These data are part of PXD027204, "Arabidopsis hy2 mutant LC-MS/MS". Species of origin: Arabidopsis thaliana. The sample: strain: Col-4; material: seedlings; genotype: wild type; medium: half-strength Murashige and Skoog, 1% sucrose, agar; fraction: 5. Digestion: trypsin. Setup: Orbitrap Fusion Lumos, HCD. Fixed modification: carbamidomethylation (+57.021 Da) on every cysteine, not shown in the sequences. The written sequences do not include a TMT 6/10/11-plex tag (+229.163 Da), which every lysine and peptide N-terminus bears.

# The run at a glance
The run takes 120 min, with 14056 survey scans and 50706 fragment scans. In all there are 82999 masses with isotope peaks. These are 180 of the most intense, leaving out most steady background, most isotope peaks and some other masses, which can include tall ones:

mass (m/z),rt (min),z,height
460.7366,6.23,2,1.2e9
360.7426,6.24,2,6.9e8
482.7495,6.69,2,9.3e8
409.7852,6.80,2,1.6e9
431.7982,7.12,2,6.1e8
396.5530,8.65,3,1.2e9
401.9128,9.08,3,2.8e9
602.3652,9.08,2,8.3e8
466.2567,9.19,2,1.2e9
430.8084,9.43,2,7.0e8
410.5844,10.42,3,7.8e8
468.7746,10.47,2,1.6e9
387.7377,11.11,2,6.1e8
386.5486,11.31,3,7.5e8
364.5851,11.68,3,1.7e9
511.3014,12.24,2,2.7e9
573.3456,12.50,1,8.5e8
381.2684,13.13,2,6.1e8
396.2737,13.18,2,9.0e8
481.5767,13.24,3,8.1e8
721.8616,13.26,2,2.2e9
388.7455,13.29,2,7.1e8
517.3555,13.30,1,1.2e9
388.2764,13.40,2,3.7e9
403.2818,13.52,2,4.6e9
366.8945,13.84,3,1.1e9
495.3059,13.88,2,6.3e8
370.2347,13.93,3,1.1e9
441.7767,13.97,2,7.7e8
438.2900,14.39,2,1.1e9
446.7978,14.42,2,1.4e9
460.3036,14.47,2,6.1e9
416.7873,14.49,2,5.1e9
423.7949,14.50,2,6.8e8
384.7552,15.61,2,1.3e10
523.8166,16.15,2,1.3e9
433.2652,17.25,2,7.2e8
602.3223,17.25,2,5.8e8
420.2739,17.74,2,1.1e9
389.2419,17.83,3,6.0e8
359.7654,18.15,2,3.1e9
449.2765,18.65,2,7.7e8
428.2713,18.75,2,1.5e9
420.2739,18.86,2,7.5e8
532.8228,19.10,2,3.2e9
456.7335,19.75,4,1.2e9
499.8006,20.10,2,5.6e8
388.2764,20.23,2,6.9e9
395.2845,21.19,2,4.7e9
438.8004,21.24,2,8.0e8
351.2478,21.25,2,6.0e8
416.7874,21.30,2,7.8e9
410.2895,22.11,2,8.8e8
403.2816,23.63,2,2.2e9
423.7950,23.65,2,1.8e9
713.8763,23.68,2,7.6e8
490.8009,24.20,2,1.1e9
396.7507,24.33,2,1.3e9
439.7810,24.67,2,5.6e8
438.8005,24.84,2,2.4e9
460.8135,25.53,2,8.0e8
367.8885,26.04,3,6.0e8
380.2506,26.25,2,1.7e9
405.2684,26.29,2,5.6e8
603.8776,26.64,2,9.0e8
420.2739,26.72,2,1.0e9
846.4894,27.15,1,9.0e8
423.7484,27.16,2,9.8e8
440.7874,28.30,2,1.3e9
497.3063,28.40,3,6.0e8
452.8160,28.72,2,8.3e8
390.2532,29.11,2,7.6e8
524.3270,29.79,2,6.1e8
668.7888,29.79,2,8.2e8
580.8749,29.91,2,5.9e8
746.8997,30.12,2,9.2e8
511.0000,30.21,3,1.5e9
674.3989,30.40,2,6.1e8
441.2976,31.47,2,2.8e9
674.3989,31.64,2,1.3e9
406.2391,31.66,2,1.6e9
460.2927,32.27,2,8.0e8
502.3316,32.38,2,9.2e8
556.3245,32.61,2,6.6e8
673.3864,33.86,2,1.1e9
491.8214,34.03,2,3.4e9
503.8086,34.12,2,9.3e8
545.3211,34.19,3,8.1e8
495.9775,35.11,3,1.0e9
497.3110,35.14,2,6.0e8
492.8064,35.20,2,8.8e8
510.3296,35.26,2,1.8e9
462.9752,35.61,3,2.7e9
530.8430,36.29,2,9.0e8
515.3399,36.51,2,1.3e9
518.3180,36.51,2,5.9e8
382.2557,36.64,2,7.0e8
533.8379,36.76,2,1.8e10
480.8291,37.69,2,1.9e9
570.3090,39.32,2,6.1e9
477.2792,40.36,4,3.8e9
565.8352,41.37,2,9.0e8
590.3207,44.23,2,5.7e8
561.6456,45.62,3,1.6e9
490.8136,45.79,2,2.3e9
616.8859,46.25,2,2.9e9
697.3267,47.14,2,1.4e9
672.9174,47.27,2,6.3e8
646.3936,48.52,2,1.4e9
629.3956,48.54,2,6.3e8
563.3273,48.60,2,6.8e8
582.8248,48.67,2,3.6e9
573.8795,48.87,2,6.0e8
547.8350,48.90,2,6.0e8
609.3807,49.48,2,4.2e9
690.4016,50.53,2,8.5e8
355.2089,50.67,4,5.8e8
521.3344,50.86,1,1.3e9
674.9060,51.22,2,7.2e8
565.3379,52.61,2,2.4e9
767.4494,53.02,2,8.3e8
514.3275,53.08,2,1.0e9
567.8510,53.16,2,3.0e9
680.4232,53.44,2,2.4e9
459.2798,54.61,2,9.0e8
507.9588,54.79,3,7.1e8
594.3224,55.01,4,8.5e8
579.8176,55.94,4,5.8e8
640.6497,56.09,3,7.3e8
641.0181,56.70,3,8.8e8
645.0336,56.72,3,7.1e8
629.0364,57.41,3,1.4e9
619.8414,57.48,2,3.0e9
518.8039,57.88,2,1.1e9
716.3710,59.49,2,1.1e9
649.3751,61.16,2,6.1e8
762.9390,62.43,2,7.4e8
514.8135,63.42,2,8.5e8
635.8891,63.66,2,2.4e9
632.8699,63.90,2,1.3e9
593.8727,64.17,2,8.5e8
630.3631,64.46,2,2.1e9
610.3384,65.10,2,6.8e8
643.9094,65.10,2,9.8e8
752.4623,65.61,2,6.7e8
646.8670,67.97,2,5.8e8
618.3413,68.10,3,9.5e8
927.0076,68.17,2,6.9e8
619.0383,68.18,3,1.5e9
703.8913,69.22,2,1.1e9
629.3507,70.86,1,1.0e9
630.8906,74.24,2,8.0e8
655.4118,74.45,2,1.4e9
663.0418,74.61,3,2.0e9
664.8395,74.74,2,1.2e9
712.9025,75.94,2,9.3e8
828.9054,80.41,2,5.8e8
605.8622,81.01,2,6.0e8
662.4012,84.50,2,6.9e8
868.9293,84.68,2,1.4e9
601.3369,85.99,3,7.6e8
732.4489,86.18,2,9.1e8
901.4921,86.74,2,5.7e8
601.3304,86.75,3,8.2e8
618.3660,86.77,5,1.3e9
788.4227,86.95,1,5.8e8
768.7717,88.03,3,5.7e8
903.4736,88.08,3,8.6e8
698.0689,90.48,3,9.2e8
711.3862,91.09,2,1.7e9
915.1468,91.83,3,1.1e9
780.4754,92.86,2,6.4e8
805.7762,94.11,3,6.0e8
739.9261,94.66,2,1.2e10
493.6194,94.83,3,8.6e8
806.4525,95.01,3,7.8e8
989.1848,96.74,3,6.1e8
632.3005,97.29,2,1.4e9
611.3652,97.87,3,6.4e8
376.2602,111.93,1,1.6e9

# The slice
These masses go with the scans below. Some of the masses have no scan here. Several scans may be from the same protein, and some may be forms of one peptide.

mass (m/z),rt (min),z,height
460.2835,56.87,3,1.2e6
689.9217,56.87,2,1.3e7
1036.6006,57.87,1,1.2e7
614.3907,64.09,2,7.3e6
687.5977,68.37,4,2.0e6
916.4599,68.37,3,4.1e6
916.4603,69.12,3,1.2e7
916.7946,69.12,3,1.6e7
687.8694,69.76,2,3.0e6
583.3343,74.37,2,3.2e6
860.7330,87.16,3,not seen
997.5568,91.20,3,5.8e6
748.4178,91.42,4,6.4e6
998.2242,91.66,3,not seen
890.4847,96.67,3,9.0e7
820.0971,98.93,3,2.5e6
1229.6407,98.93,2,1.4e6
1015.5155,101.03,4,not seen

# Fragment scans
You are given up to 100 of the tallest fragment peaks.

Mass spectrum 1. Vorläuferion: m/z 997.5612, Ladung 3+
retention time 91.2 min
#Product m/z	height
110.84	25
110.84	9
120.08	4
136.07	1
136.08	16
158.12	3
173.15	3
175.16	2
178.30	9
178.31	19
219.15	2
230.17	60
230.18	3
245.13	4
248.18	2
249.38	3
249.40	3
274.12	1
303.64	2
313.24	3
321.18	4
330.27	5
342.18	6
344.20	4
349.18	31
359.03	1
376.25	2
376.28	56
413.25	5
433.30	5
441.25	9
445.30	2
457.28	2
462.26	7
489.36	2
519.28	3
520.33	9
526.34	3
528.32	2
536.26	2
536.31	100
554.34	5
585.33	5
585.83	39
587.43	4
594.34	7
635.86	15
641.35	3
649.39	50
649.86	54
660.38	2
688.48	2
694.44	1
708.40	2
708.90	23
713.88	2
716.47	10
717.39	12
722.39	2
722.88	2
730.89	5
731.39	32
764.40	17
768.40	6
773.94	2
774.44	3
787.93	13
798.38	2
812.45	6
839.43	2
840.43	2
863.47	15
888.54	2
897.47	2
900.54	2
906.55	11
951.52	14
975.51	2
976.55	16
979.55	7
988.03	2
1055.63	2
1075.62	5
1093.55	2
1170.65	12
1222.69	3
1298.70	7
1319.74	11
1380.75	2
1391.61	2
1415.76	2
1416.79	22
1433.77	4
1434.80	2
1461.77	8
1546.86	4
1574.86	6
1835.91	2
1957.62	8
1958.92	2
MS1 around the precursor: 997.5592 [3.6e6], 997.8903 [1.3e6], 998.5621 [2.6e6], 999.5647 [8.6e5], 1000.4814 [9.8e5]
Candidates, best first:
* KEPGANDQYLPPFVIVDESGK - 0.90
Source protein: 2,3-bisphosphoglycerate-independent phosphoglycerate mutase 1 (PGM1, O04499)
Annotation: 376.28: y1; 433.30: y2; 520.33: y3; 764.40: y5; 863.47: y6; 976.55: y7; 1075.62: y8; 1222.69: y9; 1319.74: y10; 660.38: y10^2+; 1416.79: y11; 708.90: y11^2+; 587.43: b1; 716.47: b2; 1055.63: b6; 528.32: b6^2+; 1170.65: b7; 585.83: b7^2+; 1298.70: b8; 649.86: b8^2+; 1461.77: b9; 731.39: b9^2+; 1574.86: b10; 787.93: b10^2+; 641.35: b8-NH3^2+; 722.39: b9-H2O^2+; 722.88: b9-NH3^2+; 688.48: a2; 1546.86: a10; 245.13: int PF; 342.18: int PPF; 344.20: int PFV; 441.25: int PPFV; 457.28: int PFVI; 554.34: int PPFVI; 120.08: imm. F; 136.08: imm. Y; 230.17: cleaved tag

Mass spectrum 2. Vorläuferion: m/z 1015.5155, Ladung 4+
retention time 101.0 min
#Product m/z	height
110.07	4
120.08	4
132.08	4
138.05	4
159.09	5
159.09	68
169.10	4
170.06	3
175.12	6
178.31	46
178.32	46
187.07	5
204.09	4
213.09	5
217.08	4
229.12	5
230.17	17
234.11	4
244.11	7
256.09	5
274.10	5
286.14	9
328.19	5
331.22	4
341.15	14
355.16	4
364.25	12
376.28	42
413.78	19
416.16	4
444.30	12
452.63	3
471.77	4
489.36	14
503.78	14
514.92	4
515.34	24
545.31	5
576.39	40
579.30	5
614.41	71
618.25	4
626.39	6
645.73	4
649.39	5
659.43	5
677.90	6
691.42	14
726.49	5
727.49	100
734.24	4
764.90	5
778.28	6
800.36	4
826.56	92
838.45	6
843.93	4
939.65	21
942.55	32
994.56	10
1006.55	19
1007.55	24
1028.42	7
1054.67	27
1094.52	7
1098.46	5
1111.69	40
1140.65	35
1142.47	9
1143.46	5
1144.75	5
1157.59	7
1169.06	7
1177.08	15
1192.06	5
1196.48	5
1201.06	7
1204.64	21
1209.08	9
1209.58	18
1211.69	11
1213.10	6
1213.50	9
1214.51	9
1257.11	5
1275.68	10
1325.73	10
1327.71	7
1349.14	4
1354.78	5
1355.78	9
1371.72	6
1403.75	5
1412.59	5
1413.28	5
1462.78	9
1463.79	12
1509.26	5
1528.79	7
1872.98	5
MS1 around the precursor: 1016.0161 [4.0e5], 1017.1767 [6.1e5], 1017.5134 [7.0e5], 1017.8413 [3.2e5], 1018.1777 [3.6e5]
Candidates, best first:
* TIAVIVLDGWGESAPDQYNCIHNAPTPAM(+15.99)DSLK selected as M+1 - 0.40
* TIAVIVLDGWGESAPDQYN(+0.98)CIHNAPTPAM(+15.99)DSLK - 0.30
* TIAVIVLDGWGESAPDQYNCIHN(+0.98)APTPAM(+15.99)DSLK - 0.20
* TIAVIVLDGWGESAPDQ(+0.98)YNCIHNAPTPAM(+15.99)DSLK - 0.10
Source protein: 2,3-bisphosphoglycerate-independent phosphoglycerate mutase 1 (PGM1, O04499)
Annotation, taking the likeliest candidate: 376.28: y1; 489.36: y2; 576.39: y3; 691.42: y4; 838.45: y5; 1006.55: y7; 503.78: y7^2+; 1204.64: y9; 1275.68: y10; 1209.08: y19^2+; 331.22: b1; 444.30: b2; 515.34: b3; 614.41: b4; 727.49: b5; 826.56: b6; 939.65: b7; 1054.67: b8; 1111.69: b9; 942.55: y7-CH4SO; 471.77: y7-CH4SO^2+; 1140.65: y9-CH4SO; 1211.69: y10-CH4SO; 1325.73: y11-CH4SO; 1371.72: y11-H2O; 1094.52: y17-NH3^2+; 1177.08: y19-CH4SO^2+; 169.10: int AP; 187.07: int GE; 213.09: int PD; 217.08: int ES; 229.12: int LD; 244.11: int GW; 256.09: int GES-H2O; 274.10: int GES; 286.14: int LDG; 328.19: int VLD; 341.15: int PDQ; 416.16: int DGWG; 618.25: int PDQYN; 778.28: int PDQYNC; 110.07: imm. H; 159.09: imm. W; 230.17: cleaved tag; 1007.55: y7 isotope; 1209.58: y19^2+ isotope

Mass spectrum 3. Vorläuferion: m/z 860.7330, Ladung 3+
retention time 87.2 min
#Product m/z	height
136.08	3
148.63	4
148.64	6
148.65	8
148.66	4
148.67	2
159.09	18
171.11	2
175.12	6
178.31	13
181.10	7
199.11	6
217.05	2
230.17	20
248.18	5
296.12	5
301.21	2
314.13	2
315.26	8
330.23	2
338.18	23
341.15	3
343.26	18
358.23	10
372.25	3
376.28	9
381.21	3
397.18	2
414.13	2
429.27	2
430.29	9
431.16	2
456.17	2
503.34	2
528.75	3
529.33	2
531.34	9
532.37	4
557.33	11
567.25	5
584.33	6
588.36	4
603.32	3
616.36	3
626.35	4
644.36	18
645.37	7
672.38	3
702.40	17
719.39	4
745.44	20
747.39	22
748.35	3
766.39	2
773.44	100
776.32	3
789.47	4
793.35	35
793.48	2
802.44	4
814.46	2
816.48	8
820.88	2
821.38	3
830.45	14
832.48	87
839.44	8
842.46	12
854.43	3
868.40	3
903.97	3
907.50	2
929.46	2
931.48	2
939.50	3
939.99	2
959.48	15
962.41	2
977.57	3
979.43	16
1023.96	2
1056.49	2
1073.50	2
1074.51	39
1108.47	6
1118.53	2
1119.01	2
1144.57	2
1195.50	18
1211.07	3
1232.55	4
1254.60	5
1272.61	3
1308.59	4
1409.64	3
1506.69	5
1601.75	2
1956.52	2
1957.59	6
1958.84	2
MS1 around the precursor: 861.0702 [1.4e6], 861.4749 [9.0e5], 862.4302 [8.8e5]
Candidates, best first:
* AAGQSWEDPTLSEWPENDYR - 0.99
Source protein: hypothetical protein (At3g04500, A0A384L7F3)
Annotation: 175.12: y1; 338.18: y2; 567.25: y4; 793.35: y6; 397.18: y6^2+; 979.43: y7; 1108.47: y8; 1195.50: y9; 1308.59: y10; 1409.64: y11; 1506.69: y12; 301.21: b1; 372.25: b2; 429.27: b3; 557.33: b4; 644.36: b5; 959.48: b7; 1074.51: b8; 1272.61: b10; 776.32: y6-NH3; 962.41: y7-NH3; 626.35: b5-H2O; 1056.49: b8-H2O; 1254.60: b10-H2O; 529.33: a4; 616.36: a5; 931.48: a7; 296.12: int DPT-H2O; 314.13: int DPT; 341.15: int PEN; 431.16: int WED; 456.17: int PEND; 136.08: imm. Y; 159.09: imm. W; 230.17: cleaved tag

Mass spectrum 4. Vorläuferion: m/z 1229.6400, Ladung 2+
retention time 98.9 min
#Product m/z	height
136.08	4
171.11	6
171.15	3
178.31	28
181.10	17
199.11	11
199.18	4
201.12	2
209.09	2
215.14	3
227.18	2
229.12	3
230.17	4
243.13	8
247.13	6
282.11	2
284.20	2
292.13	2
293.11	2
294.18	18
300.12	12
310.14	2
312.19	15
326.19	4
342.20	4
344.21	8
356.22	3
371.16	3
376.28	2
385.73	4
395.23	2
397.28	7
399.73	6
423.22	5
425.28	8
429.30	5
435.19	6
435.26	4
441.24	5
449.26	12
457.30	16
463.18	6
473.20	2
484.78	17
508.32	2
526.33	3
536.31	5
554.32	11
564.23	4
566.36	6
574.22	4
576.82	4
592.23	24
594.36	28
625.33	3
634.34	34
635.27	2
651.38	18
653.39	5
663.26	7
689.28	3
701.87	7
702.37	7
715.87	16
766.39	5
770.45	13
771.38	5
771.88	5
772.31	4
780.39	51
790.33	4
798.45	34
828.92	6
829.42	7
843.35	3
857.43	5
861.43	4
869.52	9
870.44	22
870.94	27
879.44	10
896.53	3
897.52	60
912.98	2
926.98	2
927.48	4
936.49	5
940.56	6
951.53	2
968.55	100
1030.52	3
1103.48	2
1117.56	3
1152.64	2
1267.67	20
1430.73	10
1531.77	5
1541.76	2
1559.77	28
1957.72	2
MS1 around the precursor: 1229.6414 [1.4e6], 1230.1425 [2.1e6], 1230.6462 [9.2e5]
Candidates, best first:
* NLHGFVAPSDYEPTLIEVVE - 0.99
Source protein: 2,3-bisphosphoglycerate-independent phosphoglycerate mutase 1 (PGM1, O04499)
Annotation: 247.13: y2; 344.21: b1; 457.30: b2; 594.36: b3; 651.38: b4; 798.45: b5; 897.52: b6; 968.55: b7; 1152.64: b9; 1267.67: b10; 634.34: b10^2+; 1430.73: b11; 715.87: b11^2+; 1559.77: b12; 780.39: b12^2+; 828.92: b13^2+; 879.44: b14^2+; 229.12: y2-H2O; 951.53: b7-NH3; 625.33: b10-H2O^2+; 1541.76: b12-H2O; 771.38: b12-H2O^2+; 771.88: b12-NH3^2+; 870.44: b14-H2O^2+; 926.98: b15-H2O^2+; 429.30: a2; 566.36: a3; 770.45: a5; 869.52: a6; 940.56: a7; 1531.77: a12; 171.11: int VA; 181.10: int PT-H2O; 199.11: int PT; 199.18: int LI-CO; 215.14: int TL; 227.18: int LI; 243.13: int IE; 282.11: int PSD-H2O; 293.11: int YE; 294.18: int PTL-H2O; 300.12: int PSD; 312.19: int PTL; 342.20: int IEV; 356.22: int LIE; 371.16: int APSD; 425.28: int PTLI; 441.24: int EPTL; 463.18: int PSDY; 554.32: int PTLIE; 592.23: int PSDYE; 653.39: int PTLIEV; 689.28: int PSDYEP; 136.08: imm. Y; 230.17: cleaved tag; 829.42: b13^2+ isotope; 870.94: b14-H2O^2+ isotope; 927.48: b15-H2O^2+ isotope

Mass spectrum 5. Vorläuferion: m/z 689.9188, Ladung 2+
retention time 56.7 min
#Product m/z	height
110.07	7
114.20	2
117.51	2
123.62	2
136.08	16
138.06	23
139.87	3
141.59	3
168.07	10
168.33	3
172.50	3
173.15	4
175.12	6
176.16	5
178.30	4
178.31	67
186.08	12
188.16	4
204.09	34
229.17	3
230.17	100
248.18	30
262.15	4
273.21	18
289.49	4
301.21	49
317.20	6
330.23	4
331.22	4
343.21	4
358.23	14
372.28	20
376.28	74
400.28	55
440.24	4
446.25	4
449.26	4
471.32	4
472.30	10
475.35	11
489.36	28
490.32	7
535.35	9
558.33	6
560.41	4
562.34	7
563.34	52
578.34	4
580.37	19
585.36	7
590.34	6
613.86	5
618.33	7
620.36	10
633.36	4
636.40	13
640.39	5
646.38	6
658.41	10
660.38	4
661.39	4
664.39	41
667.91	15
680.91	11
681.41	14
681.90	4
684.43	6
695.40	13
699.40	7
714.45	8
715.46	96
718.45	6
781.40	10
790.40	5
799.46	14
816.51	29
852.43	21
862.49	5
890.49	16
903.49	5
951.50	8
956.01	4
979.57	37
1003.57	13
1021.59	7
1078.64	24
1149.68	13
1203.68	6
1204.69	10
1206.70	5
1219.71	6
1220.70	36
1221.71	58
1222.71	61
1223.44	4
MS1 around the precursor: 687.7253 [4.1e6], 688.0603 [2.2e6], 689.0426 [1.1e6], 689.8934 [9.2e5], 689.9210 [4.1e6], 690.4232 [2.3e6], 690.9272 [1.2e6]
Candidates, best first:
* AVYTPELK - 0.90
Source protein: GPI inositol-deacylase (At5g17670, A0A5S9Y515)
Annotation: 376.28: y1; 489.36: y2; 715.46: y4; 358.23: y4^2+; 816.51: y5; 979.57: y6; 1078.64: y7; 301.21: b1; 400.28: b2; 563.34: b3; 664.39: b4; 890.49: b6; 1003.57: b7; 646.38: b4-H2O; 273.21: a1; 372.28: a2; 535.35: a3; 636.40: a4; 862.49: a6; 680.91: parent-H2O^2+; 681.41: parent-NH3^2+; 136.08: imm. Y; 230.17: cleaved tag

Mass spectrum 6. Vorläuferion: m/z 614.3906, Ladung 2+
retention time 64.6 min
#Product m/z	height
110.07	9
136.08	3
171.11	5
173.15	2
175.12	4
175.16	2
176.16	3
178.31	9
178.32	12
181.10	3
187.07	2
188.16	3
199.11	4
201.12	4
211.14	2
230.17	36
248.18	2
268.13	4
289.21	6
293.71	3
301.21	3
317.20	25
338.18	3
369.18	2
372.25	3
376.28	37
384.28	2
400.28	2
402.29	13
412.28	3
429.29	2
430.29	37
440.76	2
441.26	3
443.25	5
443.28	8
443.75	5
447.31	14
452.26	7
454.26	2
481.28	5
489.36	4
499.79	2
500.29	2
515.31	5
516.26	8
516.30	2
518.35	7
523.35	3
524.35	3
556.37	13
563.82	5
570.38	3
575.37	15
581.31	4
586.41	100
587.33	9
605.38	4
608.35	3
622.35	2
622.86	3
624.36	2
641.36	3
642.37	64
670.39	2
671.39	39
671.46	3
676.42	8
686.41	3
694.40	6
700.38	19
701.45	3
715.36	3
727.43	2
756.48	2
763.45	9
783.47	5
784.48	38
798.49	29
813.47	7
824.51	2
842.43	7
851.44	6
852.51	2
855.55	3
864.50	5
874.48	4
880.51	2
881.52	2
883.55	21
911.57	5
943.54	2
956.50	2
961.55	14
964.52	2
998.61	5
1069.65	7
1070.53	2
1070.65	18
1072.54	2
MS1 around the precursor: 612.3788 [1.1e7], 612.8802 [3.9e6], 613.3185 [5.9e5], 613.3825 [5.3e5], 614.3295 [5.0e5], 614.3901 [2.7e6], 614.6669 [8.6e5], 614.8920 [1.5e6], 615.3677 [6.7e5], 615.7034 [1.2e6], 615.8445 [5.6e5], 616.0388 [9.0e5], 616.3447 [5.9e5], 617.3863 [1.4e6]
Candidates, best first:
* SLPDPLK - 0.98
Source protein: Glutathione S-transferase U27 (GSTU27, Q9LZG7)
Annotation: 376.28: y1; 489.36: y2; 586.41: y3; 701.45: y4; 798.49: y5; 911.57: y6; 317.20: b1; 430.29: b2; 642.37: b4; 852.51: b6; 412.28: b2-H2O; 624.36: b4-H2O; 289.21: a1; 402.29: a2; 824.51: a6; 605.38: parent-H2O^2+; 230.17: cleaved tag

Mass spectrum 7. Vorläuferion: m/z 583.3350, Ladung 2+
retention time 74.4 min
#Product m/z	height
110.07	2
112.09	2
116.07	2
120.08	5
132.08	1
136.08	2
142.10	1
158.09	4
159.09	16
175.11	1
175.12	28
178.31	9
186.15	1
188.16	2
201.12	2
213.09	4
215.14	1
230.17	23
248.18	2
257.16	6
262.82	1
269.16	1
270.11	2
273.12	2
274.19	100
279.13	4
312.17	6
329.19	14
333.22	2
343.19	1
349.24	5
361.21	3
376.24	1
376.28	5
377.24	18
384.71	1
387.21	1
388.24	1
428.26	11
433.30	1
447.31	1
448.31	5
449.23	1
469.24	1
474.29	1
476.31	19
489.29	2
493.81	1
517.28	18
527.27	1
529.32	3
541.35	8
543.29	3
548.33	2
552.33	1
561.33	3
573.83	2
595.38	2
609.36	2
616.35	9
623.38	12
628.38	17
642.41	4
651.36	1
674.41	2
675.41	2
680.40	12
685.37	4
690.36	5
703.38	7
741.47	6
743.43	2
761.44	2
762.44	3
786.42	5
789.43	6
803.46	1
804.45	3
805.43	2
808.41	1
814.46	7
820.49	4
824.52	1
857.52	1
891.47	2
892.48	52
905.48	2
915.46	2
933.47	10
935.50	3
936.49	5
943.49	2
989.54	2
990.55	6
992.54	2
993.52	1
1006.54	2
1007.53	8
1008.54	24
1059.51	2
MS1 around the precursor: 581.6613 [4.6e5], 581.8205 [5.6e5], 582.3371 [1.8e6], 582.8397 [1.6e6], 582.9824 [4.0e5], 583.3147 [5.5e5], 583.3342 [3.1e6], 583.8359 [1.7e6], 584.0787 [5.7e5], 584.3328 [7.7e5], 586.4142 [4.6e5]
Candidates, best first:
* FVFGPDVR - 0.80
* other - 0.20
Source protein: hypothetical protein (AT9943_LOCUS12157, A0A7G2ENR6), if the peptide is right
Annotation: 175.12: y1; 274.19: y2; 543.29: y5; 690.36: y6; 789.43: y7; 377.24: b1; 476.31: b2; 623.38: b3; 680.40: b4; 892.48: b6; 158.09: y1-NH3; 257.16: y2-NH3; 469.24: y4-NH3; 349.24: a1; 448.31: a2; 595.38: a3; 213.09: int PD; 270.11: int GPD; 112.09: imm. R-NH3; 120.08: imm. F; 230.17: cleaved tag
Probable co-eluting peptide: SAEVSTEWSIVPGR, charge 3, m/z 582.98; its peaks: 329.19: y3; 388.24: b2; 428.26: y4; 517.28: b3; 541.35: y5; 616.35: b4; 628.38: y6; 703.38: b5; 814.46: y7; 933.47: b7

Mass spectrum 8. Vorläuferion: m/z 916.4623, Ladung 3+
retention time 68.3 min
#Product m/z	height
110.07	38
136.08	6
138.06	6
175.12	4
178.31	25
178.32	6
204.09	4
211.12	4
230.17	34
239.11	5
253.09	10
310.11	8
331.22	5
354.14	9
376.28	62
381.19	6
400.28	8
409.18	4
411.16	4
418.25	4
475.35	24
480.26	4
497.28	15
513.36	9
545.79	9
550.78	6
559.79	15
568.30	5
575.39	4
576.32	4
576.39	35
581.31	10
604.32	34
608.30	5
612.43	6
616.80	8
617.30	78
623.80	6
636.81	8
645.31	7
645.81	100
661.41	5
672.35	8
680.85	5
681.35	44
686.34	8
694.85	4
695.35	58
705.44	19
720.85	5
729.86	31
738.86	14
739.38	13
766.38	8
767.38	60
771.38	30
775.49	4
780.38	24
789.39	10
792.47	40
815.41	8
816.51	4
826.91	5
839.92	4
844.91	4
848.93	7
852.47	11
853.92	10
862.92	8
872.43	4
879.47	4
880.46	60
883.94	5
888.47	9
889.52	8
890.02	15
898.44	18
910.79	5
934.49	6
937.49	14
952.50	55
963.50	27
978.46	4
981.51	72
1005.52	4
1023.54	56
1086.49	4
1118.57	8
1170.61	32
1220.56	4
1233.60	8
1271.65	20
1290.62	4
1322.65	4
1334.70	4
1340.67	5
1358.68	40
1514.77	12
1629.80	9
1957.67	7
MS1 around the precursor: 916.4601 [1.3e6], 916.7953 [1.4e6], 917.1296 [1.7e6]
Candidates, best first:
* TSGEYLTHN(+0.98)GVSTFACSETVK - 0.99
Source protein: 2,3-bisphosphoglycerate-independent phosphoglycerate mutase 1 (PGM1, O04499)
Annotation: 376.28: y1; 475.35: y2; 576.39: y3; 705.44: y4; 792.47: y5; 952.50: y6; 1023.54: y7; 1170.61: y8; 1271.65: y9; 1358.68: y10; 1514.77: y12; 1629.80: y13; 815.41: y13^2+; 883.94: y14^2+; 331.22: b1; 418.25: b2; 604.32: b4; 767.38: b5; 880.46: b6; 981.51: b7; 1118.57: b8; 559.79: b8^2+; 1233.60: b9; 617.30: b9^2+; 1290.62: b10; 645.81: b10^2+; 695.35: b11^2+; 738.86: b12^2+; 789.39: b13^2+; 862.92: b14^2+; 898.44: b15^2+; 978.46: b16^2+; 1086.49: b18^2+; 934.49: y6-H2O; 1005.52: y7-H2O; 1340.67: y10-H2O; 963.50: b7-H2O; 550.78: b8-H2O^2+; 608.30: b9-H2O^2+; 636.81: b10-H2O^2+; 686.34: b11-H2O^2+; 729.86: b12-H2O^2+; 780.38: b13-H2O^2+; 853.92: b14-H2O^2+; 576.32: a4; 852.47: a6; 910.79: parent-NH3^3+; 211.12: int TH-CO; 239.11: int TH; 253.09: int HN(+0.98); 310.11: int HN(+0.98)G; 354.14: int THN(+0.98); 409.18: int HN(+0.98)GV; 411.16: int THN(+0.98)G; 110.07: imm. H; 136.08: imm. Y; 230.17: cleaved tag

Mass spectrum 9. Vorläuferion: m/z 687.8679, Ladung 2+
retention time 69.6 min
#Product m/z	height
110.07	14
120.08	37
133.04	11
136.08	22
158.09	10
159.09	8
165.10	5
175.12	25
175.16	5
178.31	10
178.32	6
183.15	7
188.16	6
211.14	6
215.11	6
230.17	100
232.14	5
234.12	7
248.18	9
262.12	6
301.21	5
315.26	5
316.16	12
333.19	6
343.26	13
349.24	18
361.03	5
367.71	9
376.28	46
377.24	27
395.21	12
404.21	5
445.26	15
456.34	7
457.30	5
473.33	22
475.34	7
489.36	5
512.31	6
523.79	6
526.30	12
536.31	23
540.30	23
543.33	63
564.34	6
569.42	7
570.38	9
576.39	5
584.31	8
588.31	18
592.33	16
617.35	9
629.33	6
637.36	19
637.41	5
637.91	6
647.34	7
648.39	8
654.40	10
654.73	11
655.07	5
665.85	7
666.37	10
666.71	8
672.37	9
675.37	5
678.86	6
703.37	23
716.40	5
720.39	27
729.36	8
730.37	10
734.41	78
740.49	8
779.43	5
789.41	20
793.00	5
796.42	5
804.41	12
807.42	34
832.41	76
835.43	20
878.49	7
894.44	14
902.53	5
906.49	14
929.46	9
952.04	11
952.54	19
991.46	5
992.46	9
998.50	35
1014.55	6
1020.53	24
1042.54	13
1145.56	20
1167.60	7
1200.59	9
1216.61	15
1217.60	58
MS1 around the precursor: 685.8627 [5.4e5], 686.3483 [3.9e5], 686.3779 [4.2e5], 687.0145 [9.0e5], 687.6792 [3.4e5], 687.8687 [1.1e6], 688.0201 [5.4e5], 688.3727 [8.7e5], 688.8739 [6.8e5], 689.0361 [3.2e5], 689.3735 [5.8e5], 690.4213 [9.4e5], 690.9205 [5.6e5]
Candidates, best first:
* FYYEPITGR - 0.99
Source protein: Methyl-CpG-binding domain-containing protein 5 (MBD5, Q9SNC0)
Annotation: 175.12: y1; 232.14: y2; 333.19: y3; 543.33: y5; 672.37: y6; 835.43: y7; 998.50: y8; 377.24: b1; 540.30: b2; 703.37: b3; 832.41: b4; 929.46: b5; 1042.54: b6; 158.09: y1-NH3; 215.11: y2-NH3; 316.16: y3-NH3; 526.30: y5-NH3; 349.24: a1; 512.31: a2; 675.37: a3; 804.41: a4; 1014.55: a6; 678.86: parent-H2O^2+; 120.08: imm. F; 136.08: imm. Y; 230.17: cleaved tag

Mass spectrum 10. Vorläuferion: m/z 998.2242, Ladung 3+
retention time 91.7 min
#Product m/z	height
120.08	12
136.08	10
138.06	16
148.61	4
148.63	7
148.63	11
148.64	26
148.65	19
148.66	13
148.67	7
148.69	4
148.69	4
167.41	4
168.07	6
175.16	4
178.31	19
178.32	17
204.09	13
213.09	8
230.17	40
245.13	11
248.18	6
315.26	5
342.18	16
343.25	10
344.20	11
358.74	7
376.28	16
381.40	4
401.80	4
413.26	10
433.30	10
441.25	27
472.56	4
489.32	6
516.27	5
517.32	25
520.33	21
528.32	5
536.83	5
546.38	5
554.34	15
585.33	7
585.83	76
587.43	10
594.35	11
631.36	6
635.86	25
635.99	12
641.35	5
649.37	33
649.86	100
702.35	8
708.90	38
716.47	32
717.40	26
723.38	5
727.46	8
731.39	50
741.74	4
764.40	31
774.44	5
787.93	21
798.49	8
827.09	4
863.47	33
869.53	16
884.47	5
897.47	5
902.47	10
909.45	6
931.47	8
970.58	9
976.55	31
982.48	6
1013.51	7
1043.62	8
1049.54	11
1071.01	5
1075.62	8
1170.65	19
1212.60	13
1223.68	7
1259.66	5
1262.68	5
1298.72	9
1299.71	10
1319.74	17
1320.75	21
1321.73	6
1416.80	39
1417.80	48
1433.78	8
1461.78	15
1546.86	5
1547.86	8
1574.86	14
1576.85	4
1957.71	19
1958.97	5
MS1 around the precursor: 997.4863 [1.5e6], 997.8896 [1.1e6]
Candidates, best first:
* KEPGANDQYLPPFVIVDESGK selected as M+2 - 0.99
Source protein: 2,3-bisphosphoglycerate-independent phosphoglycerate mutase 1 (PGM1, O04499)
Annotation: 376.28: y1; 433.30: y2; 520.33: y3; 649.37: y4; 764.40: y5; 863.47: y6; 976.55: y7; 1075.62: y8; 1319.74: y10; 1416.80: y11; 708.90: y11^2+; 587.43: b1; 716.47: b2; 358.74: b2^2+; 528.32: b6^2+; 1170.65: b7; 585.83: b7^2+; 1298.72: b8; 649.86: b8^2+; 1461.78: b9; 731.39: b9^2+; 1574.86: b10; 787.93: b10^2+; 631.36: y4-H2O; 641.35: b8-NH3^2+; 1433.78: a9; 1546.86: a10; 245.13: int PF; 342.18: int PPF; 344.20: int PFV; 441.25: int PPFV; 554.34: int PPFVI; 120.08: imm. F; 136.08: imm. Y; 230.17: cleaved tag; 1299.71: b8 isotope; 1320.75: y10 isotope; 1417.80: y11 isotope; 1547.86: a10 isotope

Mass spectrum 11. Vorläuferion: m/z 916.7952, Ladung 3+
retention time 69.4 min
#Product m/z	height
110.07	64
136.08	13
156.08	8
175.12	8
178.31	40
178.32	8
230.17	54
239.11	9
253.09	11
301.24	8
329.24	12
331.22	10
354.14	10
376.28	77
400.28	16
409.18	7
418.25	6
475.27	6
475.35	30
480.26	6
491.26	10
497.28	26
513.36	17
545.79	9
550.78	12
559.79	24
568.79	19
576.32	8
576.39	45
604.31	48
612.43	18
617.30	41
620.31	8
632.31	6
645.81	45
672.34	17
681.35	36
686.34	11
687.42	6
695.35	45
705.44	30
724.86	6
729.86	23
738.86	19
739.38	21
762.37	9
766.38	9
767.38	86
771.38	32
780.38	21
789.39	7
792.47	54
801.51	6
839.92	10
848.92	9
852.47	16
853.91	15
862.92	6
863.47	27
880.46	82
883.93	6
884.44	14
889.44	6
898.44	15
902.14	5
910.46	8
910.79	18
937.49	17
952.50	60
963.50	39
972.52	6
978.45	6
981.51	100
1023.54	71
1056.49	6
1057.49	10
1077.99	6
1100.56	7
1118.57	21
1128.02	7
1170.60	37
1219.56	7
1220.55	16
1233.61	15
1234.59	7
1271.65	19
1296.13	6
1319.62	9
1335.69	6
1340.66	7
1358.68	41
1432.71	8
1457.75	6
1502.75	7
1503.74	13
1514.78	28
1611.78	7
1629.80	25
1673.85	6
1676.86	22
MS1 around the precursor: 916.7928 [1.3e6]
Candidates, best first:
* TSGEYLTHN(+0.98)GVSTFACSETVK selected as M+1 - 0.90
Source protein: 2,3-bisphosphoglycerate-independent phosphoglycerate mutase 1 (PGM1, O04499)
Annotation: 376.28: y1; 475.35: y2; 576.39: y3; 705.44: y4; 792.47: y5; 952.50: y6; 1023.54: y7; 1170.60: y8; 1271.65: y9; 1358.68: y10; 1457.75: y11; 1514.78: y12; 1629.80: y13; 883.93: y14^2+; 331.22: b1; 418.25: b2; 475.27: b3; 604.31: b4; 767.38: b5; 880.46: b6; 981.51: b7; 1118.57: b8; 559.79: b8^2+; 1233.61: b9; 617.30: b9^2+; 645.81: b10^2+; 695.35: b11^2+; 738.86: b12^2+; 789.39: b13^2+; 862.92: b14^2+; 898.44: b15^2+; 978.45: b16^2+; 687.42: y4-H2O; 1611.78: y13-H2O; 963.50: b7-H2O; 1100.56: b8-H2O; 550.78: b8-H2O^2+; 686.34: b11-H2O^2+; 729.86: b12-H2O^2+; 780.38: b13-H2O^2+; 853.91: b14-H2O^2+; 889.44: b15-H2O^2+; 1128.02: b19-H2O^2+; 576.32: a4; 852.47: a6; 910.46: parent-H2O^3+; 910.79: parent-NH3^3+; 239.11: int TH; 253.09: int HN(+0.98); 354.14: int THN(+0.98); 409.18: int HN(+0.98)GV; 110.07: imm. H; 136.08: imm. Y; 230.17: cleaved tag; 884.44: y14^2+ isotope

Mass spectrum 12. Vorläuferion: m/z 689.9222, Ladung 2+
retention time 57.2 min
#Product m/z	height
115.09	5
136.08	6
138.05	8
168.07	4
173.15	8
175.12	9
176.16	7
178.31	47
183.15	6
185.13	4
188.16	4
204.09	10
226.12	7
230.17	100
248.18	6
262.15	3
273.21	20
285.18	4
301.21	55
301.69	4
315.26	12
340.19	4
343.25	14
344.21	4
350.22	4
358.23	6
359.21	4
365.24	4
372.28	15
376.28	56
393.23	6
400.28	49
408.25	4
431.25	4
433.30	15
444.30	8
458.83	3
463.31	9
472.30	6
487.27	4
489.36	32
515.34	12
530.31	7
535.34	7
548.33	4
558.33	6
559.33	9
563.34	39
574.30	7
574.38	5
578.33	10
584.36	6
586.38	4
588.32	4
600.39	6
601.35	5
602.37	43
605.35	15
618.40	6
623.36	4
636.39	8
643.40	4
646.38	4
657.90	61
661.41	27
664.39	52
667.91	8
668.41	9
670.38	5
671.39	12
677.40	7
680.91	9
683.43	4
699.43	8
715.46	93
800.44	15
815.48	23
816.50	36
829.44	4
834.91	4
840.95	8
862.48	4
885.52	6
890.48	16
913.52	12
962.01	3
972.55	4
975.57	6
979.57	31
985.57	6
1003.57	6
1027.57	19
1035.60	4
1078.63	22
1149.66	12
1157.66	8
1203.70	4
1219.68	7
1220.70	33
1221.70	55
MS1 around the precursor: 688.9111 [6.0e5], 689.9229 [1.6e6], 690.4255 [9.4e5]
The same precursor as scan 5. Recurring here: scan 5's b7, y1, y2, y4, y4^2+, y5, y6 and y7.
Candidates, best first:
* AVYTPELK - 0.99
Source protein: GPI inositol-deacylase (At5g17670, A0A5S9Y515)
Annotation: 376.28: y1; 489.36: y2; 618.40: y3; 715.46: y4; 358.23: y4^2+; 816.50: y5; 979.57: y6; 1078.63: y7; 301.21: b1; 400.28: b2; 563.34: b3; 664.39: b4; 890.48: b6; 1003.57: b7; 600.39: y3-H2O; 646.38: b4-H2O; 273.21: a1; 372.28: a2; 535.34: a3; 636.39: a4; 862.48: a6; 975.57: a7; 680.91: parent-H2O^2+; 340.19: int PEL; 136.08: imm. Y; 230.17: cleaved tag

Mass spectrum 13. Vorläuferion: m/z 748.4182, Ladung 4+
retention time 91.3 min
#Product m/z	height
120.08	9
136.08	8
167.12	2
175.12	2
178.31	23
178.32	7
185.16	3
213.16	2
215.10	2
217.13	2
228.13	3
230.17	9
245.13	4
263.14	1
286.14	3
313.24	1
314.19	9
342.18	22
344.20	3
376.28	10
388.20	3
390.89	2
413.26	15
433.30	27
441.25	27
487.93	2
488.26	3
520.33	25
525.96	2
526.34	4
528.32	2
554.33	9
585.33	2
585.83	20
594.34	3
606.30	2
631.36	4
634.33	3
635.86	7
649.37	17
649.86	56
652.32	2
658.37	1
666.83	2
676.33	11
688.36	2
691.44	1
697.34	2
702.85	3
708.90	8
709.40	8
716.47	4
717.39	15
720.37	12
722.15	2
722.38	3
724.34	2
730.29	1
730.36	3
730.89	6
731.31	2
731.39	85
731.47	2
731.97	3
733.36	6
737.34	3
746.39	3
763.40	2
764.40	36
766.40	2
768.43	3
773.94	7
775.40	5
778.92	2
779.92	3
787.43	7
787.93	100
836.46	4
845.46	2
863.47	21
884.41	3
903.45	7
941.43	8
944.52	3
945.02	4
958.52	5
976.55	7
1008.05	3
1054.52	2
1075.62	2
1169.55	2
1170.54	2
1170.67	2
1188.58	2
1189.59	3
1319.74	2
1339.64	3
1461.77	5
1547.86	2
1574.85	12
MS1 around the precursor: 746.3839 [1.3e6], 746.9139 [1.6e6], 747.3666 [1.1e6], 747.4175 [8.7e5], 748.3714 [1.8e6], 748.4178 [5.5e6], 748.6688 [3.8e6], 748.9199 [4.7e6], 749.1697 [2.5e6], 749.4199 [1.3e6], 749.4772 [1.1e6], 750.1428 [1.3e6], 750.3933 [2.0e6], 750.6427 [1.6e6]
Same neutral mass as scan 1, at another charge and at about the same time. The peaks in common include that scan's y2, y3, y5, y6, y7, y8, y10 and y11^2+.
Candidates, best first:
* KEPGANDQYLPPFVIVDESGK - 0.99
Source protein: 2,3-bisphosphoglycerate-independent phosphoglycerate mutase 1 (PGM1, O04499)
Annotation: 376.28: y1; 433.30: y2; 520.33: y3; 649.37: y4; 764.40: y5; 863.47: y6; 976.55: y7; 1075.62: y8; 1319.74: y10; 708.90: y11^2+; 716.47: b2; 528.32: b6^2+; 585.83: b7^2+; 649.86: b8^2+; 1461.77: b9; 731.39: b9^2+; 1574.85: b10; 787.93: b10^2+; 836.46: b11^2+; 958.52: b13^2+; 1008.05: b14^2+; 631.36: y4-H2O; 746.39: y5-H2O; 845.46: y6-H2O; 722.38: b9-H2O^2+; 778.92: b10-H2O^2+; 185.16: int VI-CO; 213.16: int VI; 215.10: int VD; 217.13: int PF-CO; 245.13: int PF; 342.18: int PPF; 344.20: int PFV; 441.25: int PPFV; 554.33: int PPFVI; 120.08: imm. F; 136.08: imm. Y; 230.17: cleaved tag; 709.40: y11^2+ isotope

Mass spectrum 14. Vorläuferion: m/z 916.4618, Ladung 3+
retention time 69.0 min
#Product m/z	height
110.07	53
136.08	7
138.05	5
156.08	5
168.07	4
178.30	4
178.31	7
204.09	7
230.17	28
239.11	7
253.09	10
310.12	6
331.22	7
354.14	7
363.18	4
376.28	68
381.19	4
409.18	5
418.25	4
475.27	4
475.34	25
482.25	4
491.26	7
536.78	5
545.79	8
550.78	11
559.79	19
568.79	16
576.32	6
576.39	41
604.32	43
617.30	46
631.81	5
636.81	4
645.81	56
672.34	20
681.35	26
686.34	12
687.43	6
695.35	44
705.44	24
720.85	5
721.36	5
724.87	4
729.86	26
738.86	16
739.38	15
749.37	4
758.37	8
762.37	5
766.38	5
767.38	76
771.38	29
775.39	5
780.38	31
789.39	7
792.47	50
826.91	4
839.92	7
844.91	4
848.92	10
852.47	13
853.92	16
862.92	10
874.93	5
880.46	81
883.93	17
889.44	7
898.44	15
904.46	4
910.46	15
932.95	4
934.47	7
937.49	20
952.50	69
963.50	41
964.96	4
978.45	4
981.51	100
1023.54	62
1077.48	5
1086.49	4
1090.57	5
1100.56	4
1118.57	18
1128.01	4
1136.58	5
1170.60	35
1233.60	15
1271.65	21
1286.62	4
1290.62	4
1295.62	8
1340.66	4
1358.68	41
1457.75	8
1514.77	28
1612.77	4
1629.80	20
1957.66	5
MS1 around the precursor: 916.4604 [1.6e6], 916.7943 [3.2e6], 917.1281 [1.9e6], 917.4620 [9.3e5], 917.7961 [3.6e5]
Same precursor as scan 8. Recurring here: scan 8's y6, y7, y8, y9, y10, y12, y13 and y14^2+.
Candidates, best first:
* TSGEYLTHN(+0.98)GVSTFACSETVK - 0.99
Source protein: 2,3-bisphosphoglycerate-independent phosphoglycerate mutase 1 (PGM1, O04499)
Annotation: 376.28: y1; 475.34: y2; 576.39: y3; 705.44: y4; 792.47: y5; 952.50: y6; 1023.54: y7; 1170.60: y8; 1271.65: y9; 1358.68: y10; 1457.75: y11; 1514.77: y12; 1629.80: y13; 883.93: y14^2+; 758.37: y18^3+; 331.22: b1; 418.25: b2; 475.27: b3; 604.32: b4; 767.38: b5; 880.46: b6; 981.51: b7; 1118.57: b8; 559.79: b8^2+; 1233.60: b9; 617.30: b9^2+; 1290.62: b10; 645.81: b10^2+; 695.35: b11^2+; 738.86: b12^2+; 789.39: b13^2+; 862.92: b14^2+; 898.44: b15^2+; 978.45: b16^2+; 1086.49: b18^2+; 687.43: y4-H2O; 1340.66: y10-H2O; 1612.77: y13-NH3; 874.93: y14-H2O^2+; 749.37: b5-H2O; 963.50: b7-H2O; 1100.56: b8-H2O; 550.78: b8-H2O^2+; 636.81: b10-H2O^2+; 686.34: b11-H2O^2+; 729.86: b12-H2O^2+; 780.38: b13-H2O^2+; 853.92: b14-H2O^2+; 889.44: b15-H2O^2+; 1077.48: b18-H2O^2+; 1128.01: b19-H2O^2+; 576.32: a4; 852.47: a6; 1090.57: a8; 910.46: parent-H2O^3+; 239.11: int TH; 253.09: int HN(+0.98); 310.12: int HN(+0.98)G; 354.14: int THN(+0.98); 409.18: int HN(+0.98)GV; 110.07: imm. H; 136.08: imm. Y; 230.17: cleaved tag

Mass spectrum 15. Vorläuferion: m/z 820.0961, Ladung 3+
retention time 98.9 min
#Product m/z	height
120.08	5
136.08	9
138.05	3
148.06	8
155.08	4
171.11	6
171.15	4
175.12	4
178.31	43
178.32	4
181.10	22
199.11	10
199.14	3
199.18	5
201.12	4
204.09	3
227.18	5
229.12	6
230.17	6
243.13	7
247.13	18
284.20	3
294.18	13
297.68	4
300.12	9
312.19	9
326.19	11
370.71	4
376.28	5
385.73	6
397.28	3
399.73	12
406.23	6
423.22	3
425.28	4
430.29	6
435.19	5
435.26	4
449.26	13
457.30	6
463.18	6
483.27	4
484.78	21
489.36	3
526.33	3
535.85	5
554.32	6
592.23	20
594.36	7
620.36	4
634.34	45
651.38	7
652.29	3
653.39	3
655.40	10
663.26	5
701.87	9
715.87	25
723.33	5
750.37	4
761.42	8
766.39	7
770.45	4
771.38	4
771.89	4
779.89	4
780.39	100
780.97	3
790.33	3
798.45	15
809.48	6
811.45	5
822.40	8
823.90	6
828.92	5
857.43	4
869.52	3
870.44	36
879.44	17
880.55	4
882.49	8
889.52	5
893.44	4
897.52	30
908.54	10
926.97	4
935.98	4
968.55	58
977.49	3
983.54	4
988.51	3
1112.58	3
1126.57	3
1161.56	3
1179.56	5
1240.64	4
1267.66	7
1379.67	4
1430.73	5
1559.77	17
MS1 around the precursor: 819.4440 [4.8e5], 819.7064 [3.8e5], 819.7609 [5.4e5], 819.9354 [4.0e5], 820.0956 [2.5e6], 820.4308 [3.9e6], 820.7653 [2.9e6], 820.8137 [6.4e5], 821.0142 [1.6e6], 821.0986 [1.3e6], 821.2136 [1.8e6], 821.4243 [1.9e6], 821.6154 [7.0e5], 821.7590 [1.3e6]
The same neutral mass as scan 4, in a different charge state and at about the same time. The peaks in common include that scan's b10^2+, b11, b11^2+, b12, b12^2+, b13^2+, b14^2+ and y2.
Candidates, best first:
* NLHGFVAPSDYEPTLIEVVE - 0.99
Source protein: 2,3-bisphosphoglycerate-independent phosphoglycerate mutase 1 (PGM1, O04499)
Annotation: 148.06: y1; 247.13: y2; 457.30: b2; 594.36: b3; 297.68: b3^2+; 651.38: b4; 326.19: b4^2+; 798.45: b5; 399.73: b5^2+; 897.52: b6; 449.26: b6^2+; 968.55: b7; 484.78: b7^2+; 1267.66: b10; 634.34: b10^2+; 1430.73: b11; 715.87: b11^2+; 1559.77: b12; 780.39: b12^2+; 828.92: b13^2+; 879.44: b14^2+; 935.98: b15^2+; 229.12: y2-H2O; 771.38: b12-H2O^2+; 870.44: b14-H2O^2+; 926.97: b15-H2O^2+; 770.45: a5; 869.52: a6; 171.11: int VA; 171.15: int VV-CO; 181.10: int PT-H2O; 199.11: int PT; 199.14: int VV; 199.18: int LI-CO; 227.18: int LI; 243.13: int IE; 294.18: int PTL-H2O; 300.12: int PSD; 312.19: int PTL; 425.28: int PTLI; 463.18: int PSDY; 554.32: int PTLIE; 592.23: int PSDYE; 653.39: int PTLIEV; 120.08: imm. F; 136.08: imm. Y; 230.17: cleaved tag; 771.89: b12-H2O^2+ isotope

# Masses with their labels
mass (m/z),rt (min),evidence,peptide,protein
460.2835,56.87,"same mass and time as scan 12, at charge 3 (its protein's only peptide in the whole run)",AVYTPELK,GPI inositol-deacylase (A0A5S9Y515) (rests on one peptide)
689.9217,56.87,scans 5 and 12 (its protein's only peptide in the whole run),AVYTPELK,GPI inositol-deacylase (A0A5S9Y515) (rests on one peptide)
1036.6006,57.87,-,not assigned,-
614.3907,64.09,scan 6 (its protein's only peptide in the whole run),SLPDPLK,GSTU27 (rests on one peptide)
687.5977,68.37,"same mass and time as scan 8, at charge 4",TSGEYLTHN(+0.98)GVSTFACSETVK,PGM1
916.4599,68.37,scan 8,TSGEYLTHN(+0.98)GVSTFACSETVK,PGM1
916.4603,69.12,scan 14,TSGEYLTHN(+0.98)GVSTFACSETVK,PGM1
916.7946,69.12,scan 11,TSGEYLTHN(+0.98)GVSTFACSETVK selected as M+1,PGM1
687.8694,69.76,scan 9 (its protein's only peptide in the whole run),FYYEPITGR,MBD5 (rests on one peptide)
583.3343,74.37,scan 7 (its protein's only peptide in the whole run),FVFGPDVR (uncertain),"hypothetical protein (A0A7G2ENR6), if the peptide is right (rests on one peptide)"
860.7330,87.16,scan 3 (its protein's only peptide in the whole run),AAGQSWEDPTLSEWPENDYR,hypothetical protein (A0A384L7F3) (rests on one peptide)
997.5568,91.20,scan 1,KEPGANDQYLPPFVIVDESGK,PGM1
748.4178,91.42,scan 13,KEPGANDQYLPPFVIVDESGK,PGM1
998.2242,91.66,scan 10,KEPGANDQYLPPFVIVDESGK selected as M+2,PGM1
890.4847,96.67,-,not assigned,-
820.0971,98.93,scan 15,NLHGFVAPSDYEPTLIEVVE,PGM1
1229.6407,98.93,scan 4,NLHGFVAPSDYEPTLIEVVE,PGM1
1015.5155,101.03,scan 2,TIAVIVLDGWGESAPDQYNCIHNAPTPAM(+15.99)DSLK selected as M+1 (uncertain),PGM1

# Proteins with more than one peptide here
- Scans 1, 2, 4, 8, 10, 11, 13, 14 and 15: 4 peptides of 2,3-bisphosphoglycerate-independent phosphoglycerate mutase 1 (PGM1, O04499). These scans cover residues 20-52, 248-268, 340-360 and 538-557 of its 557 residues.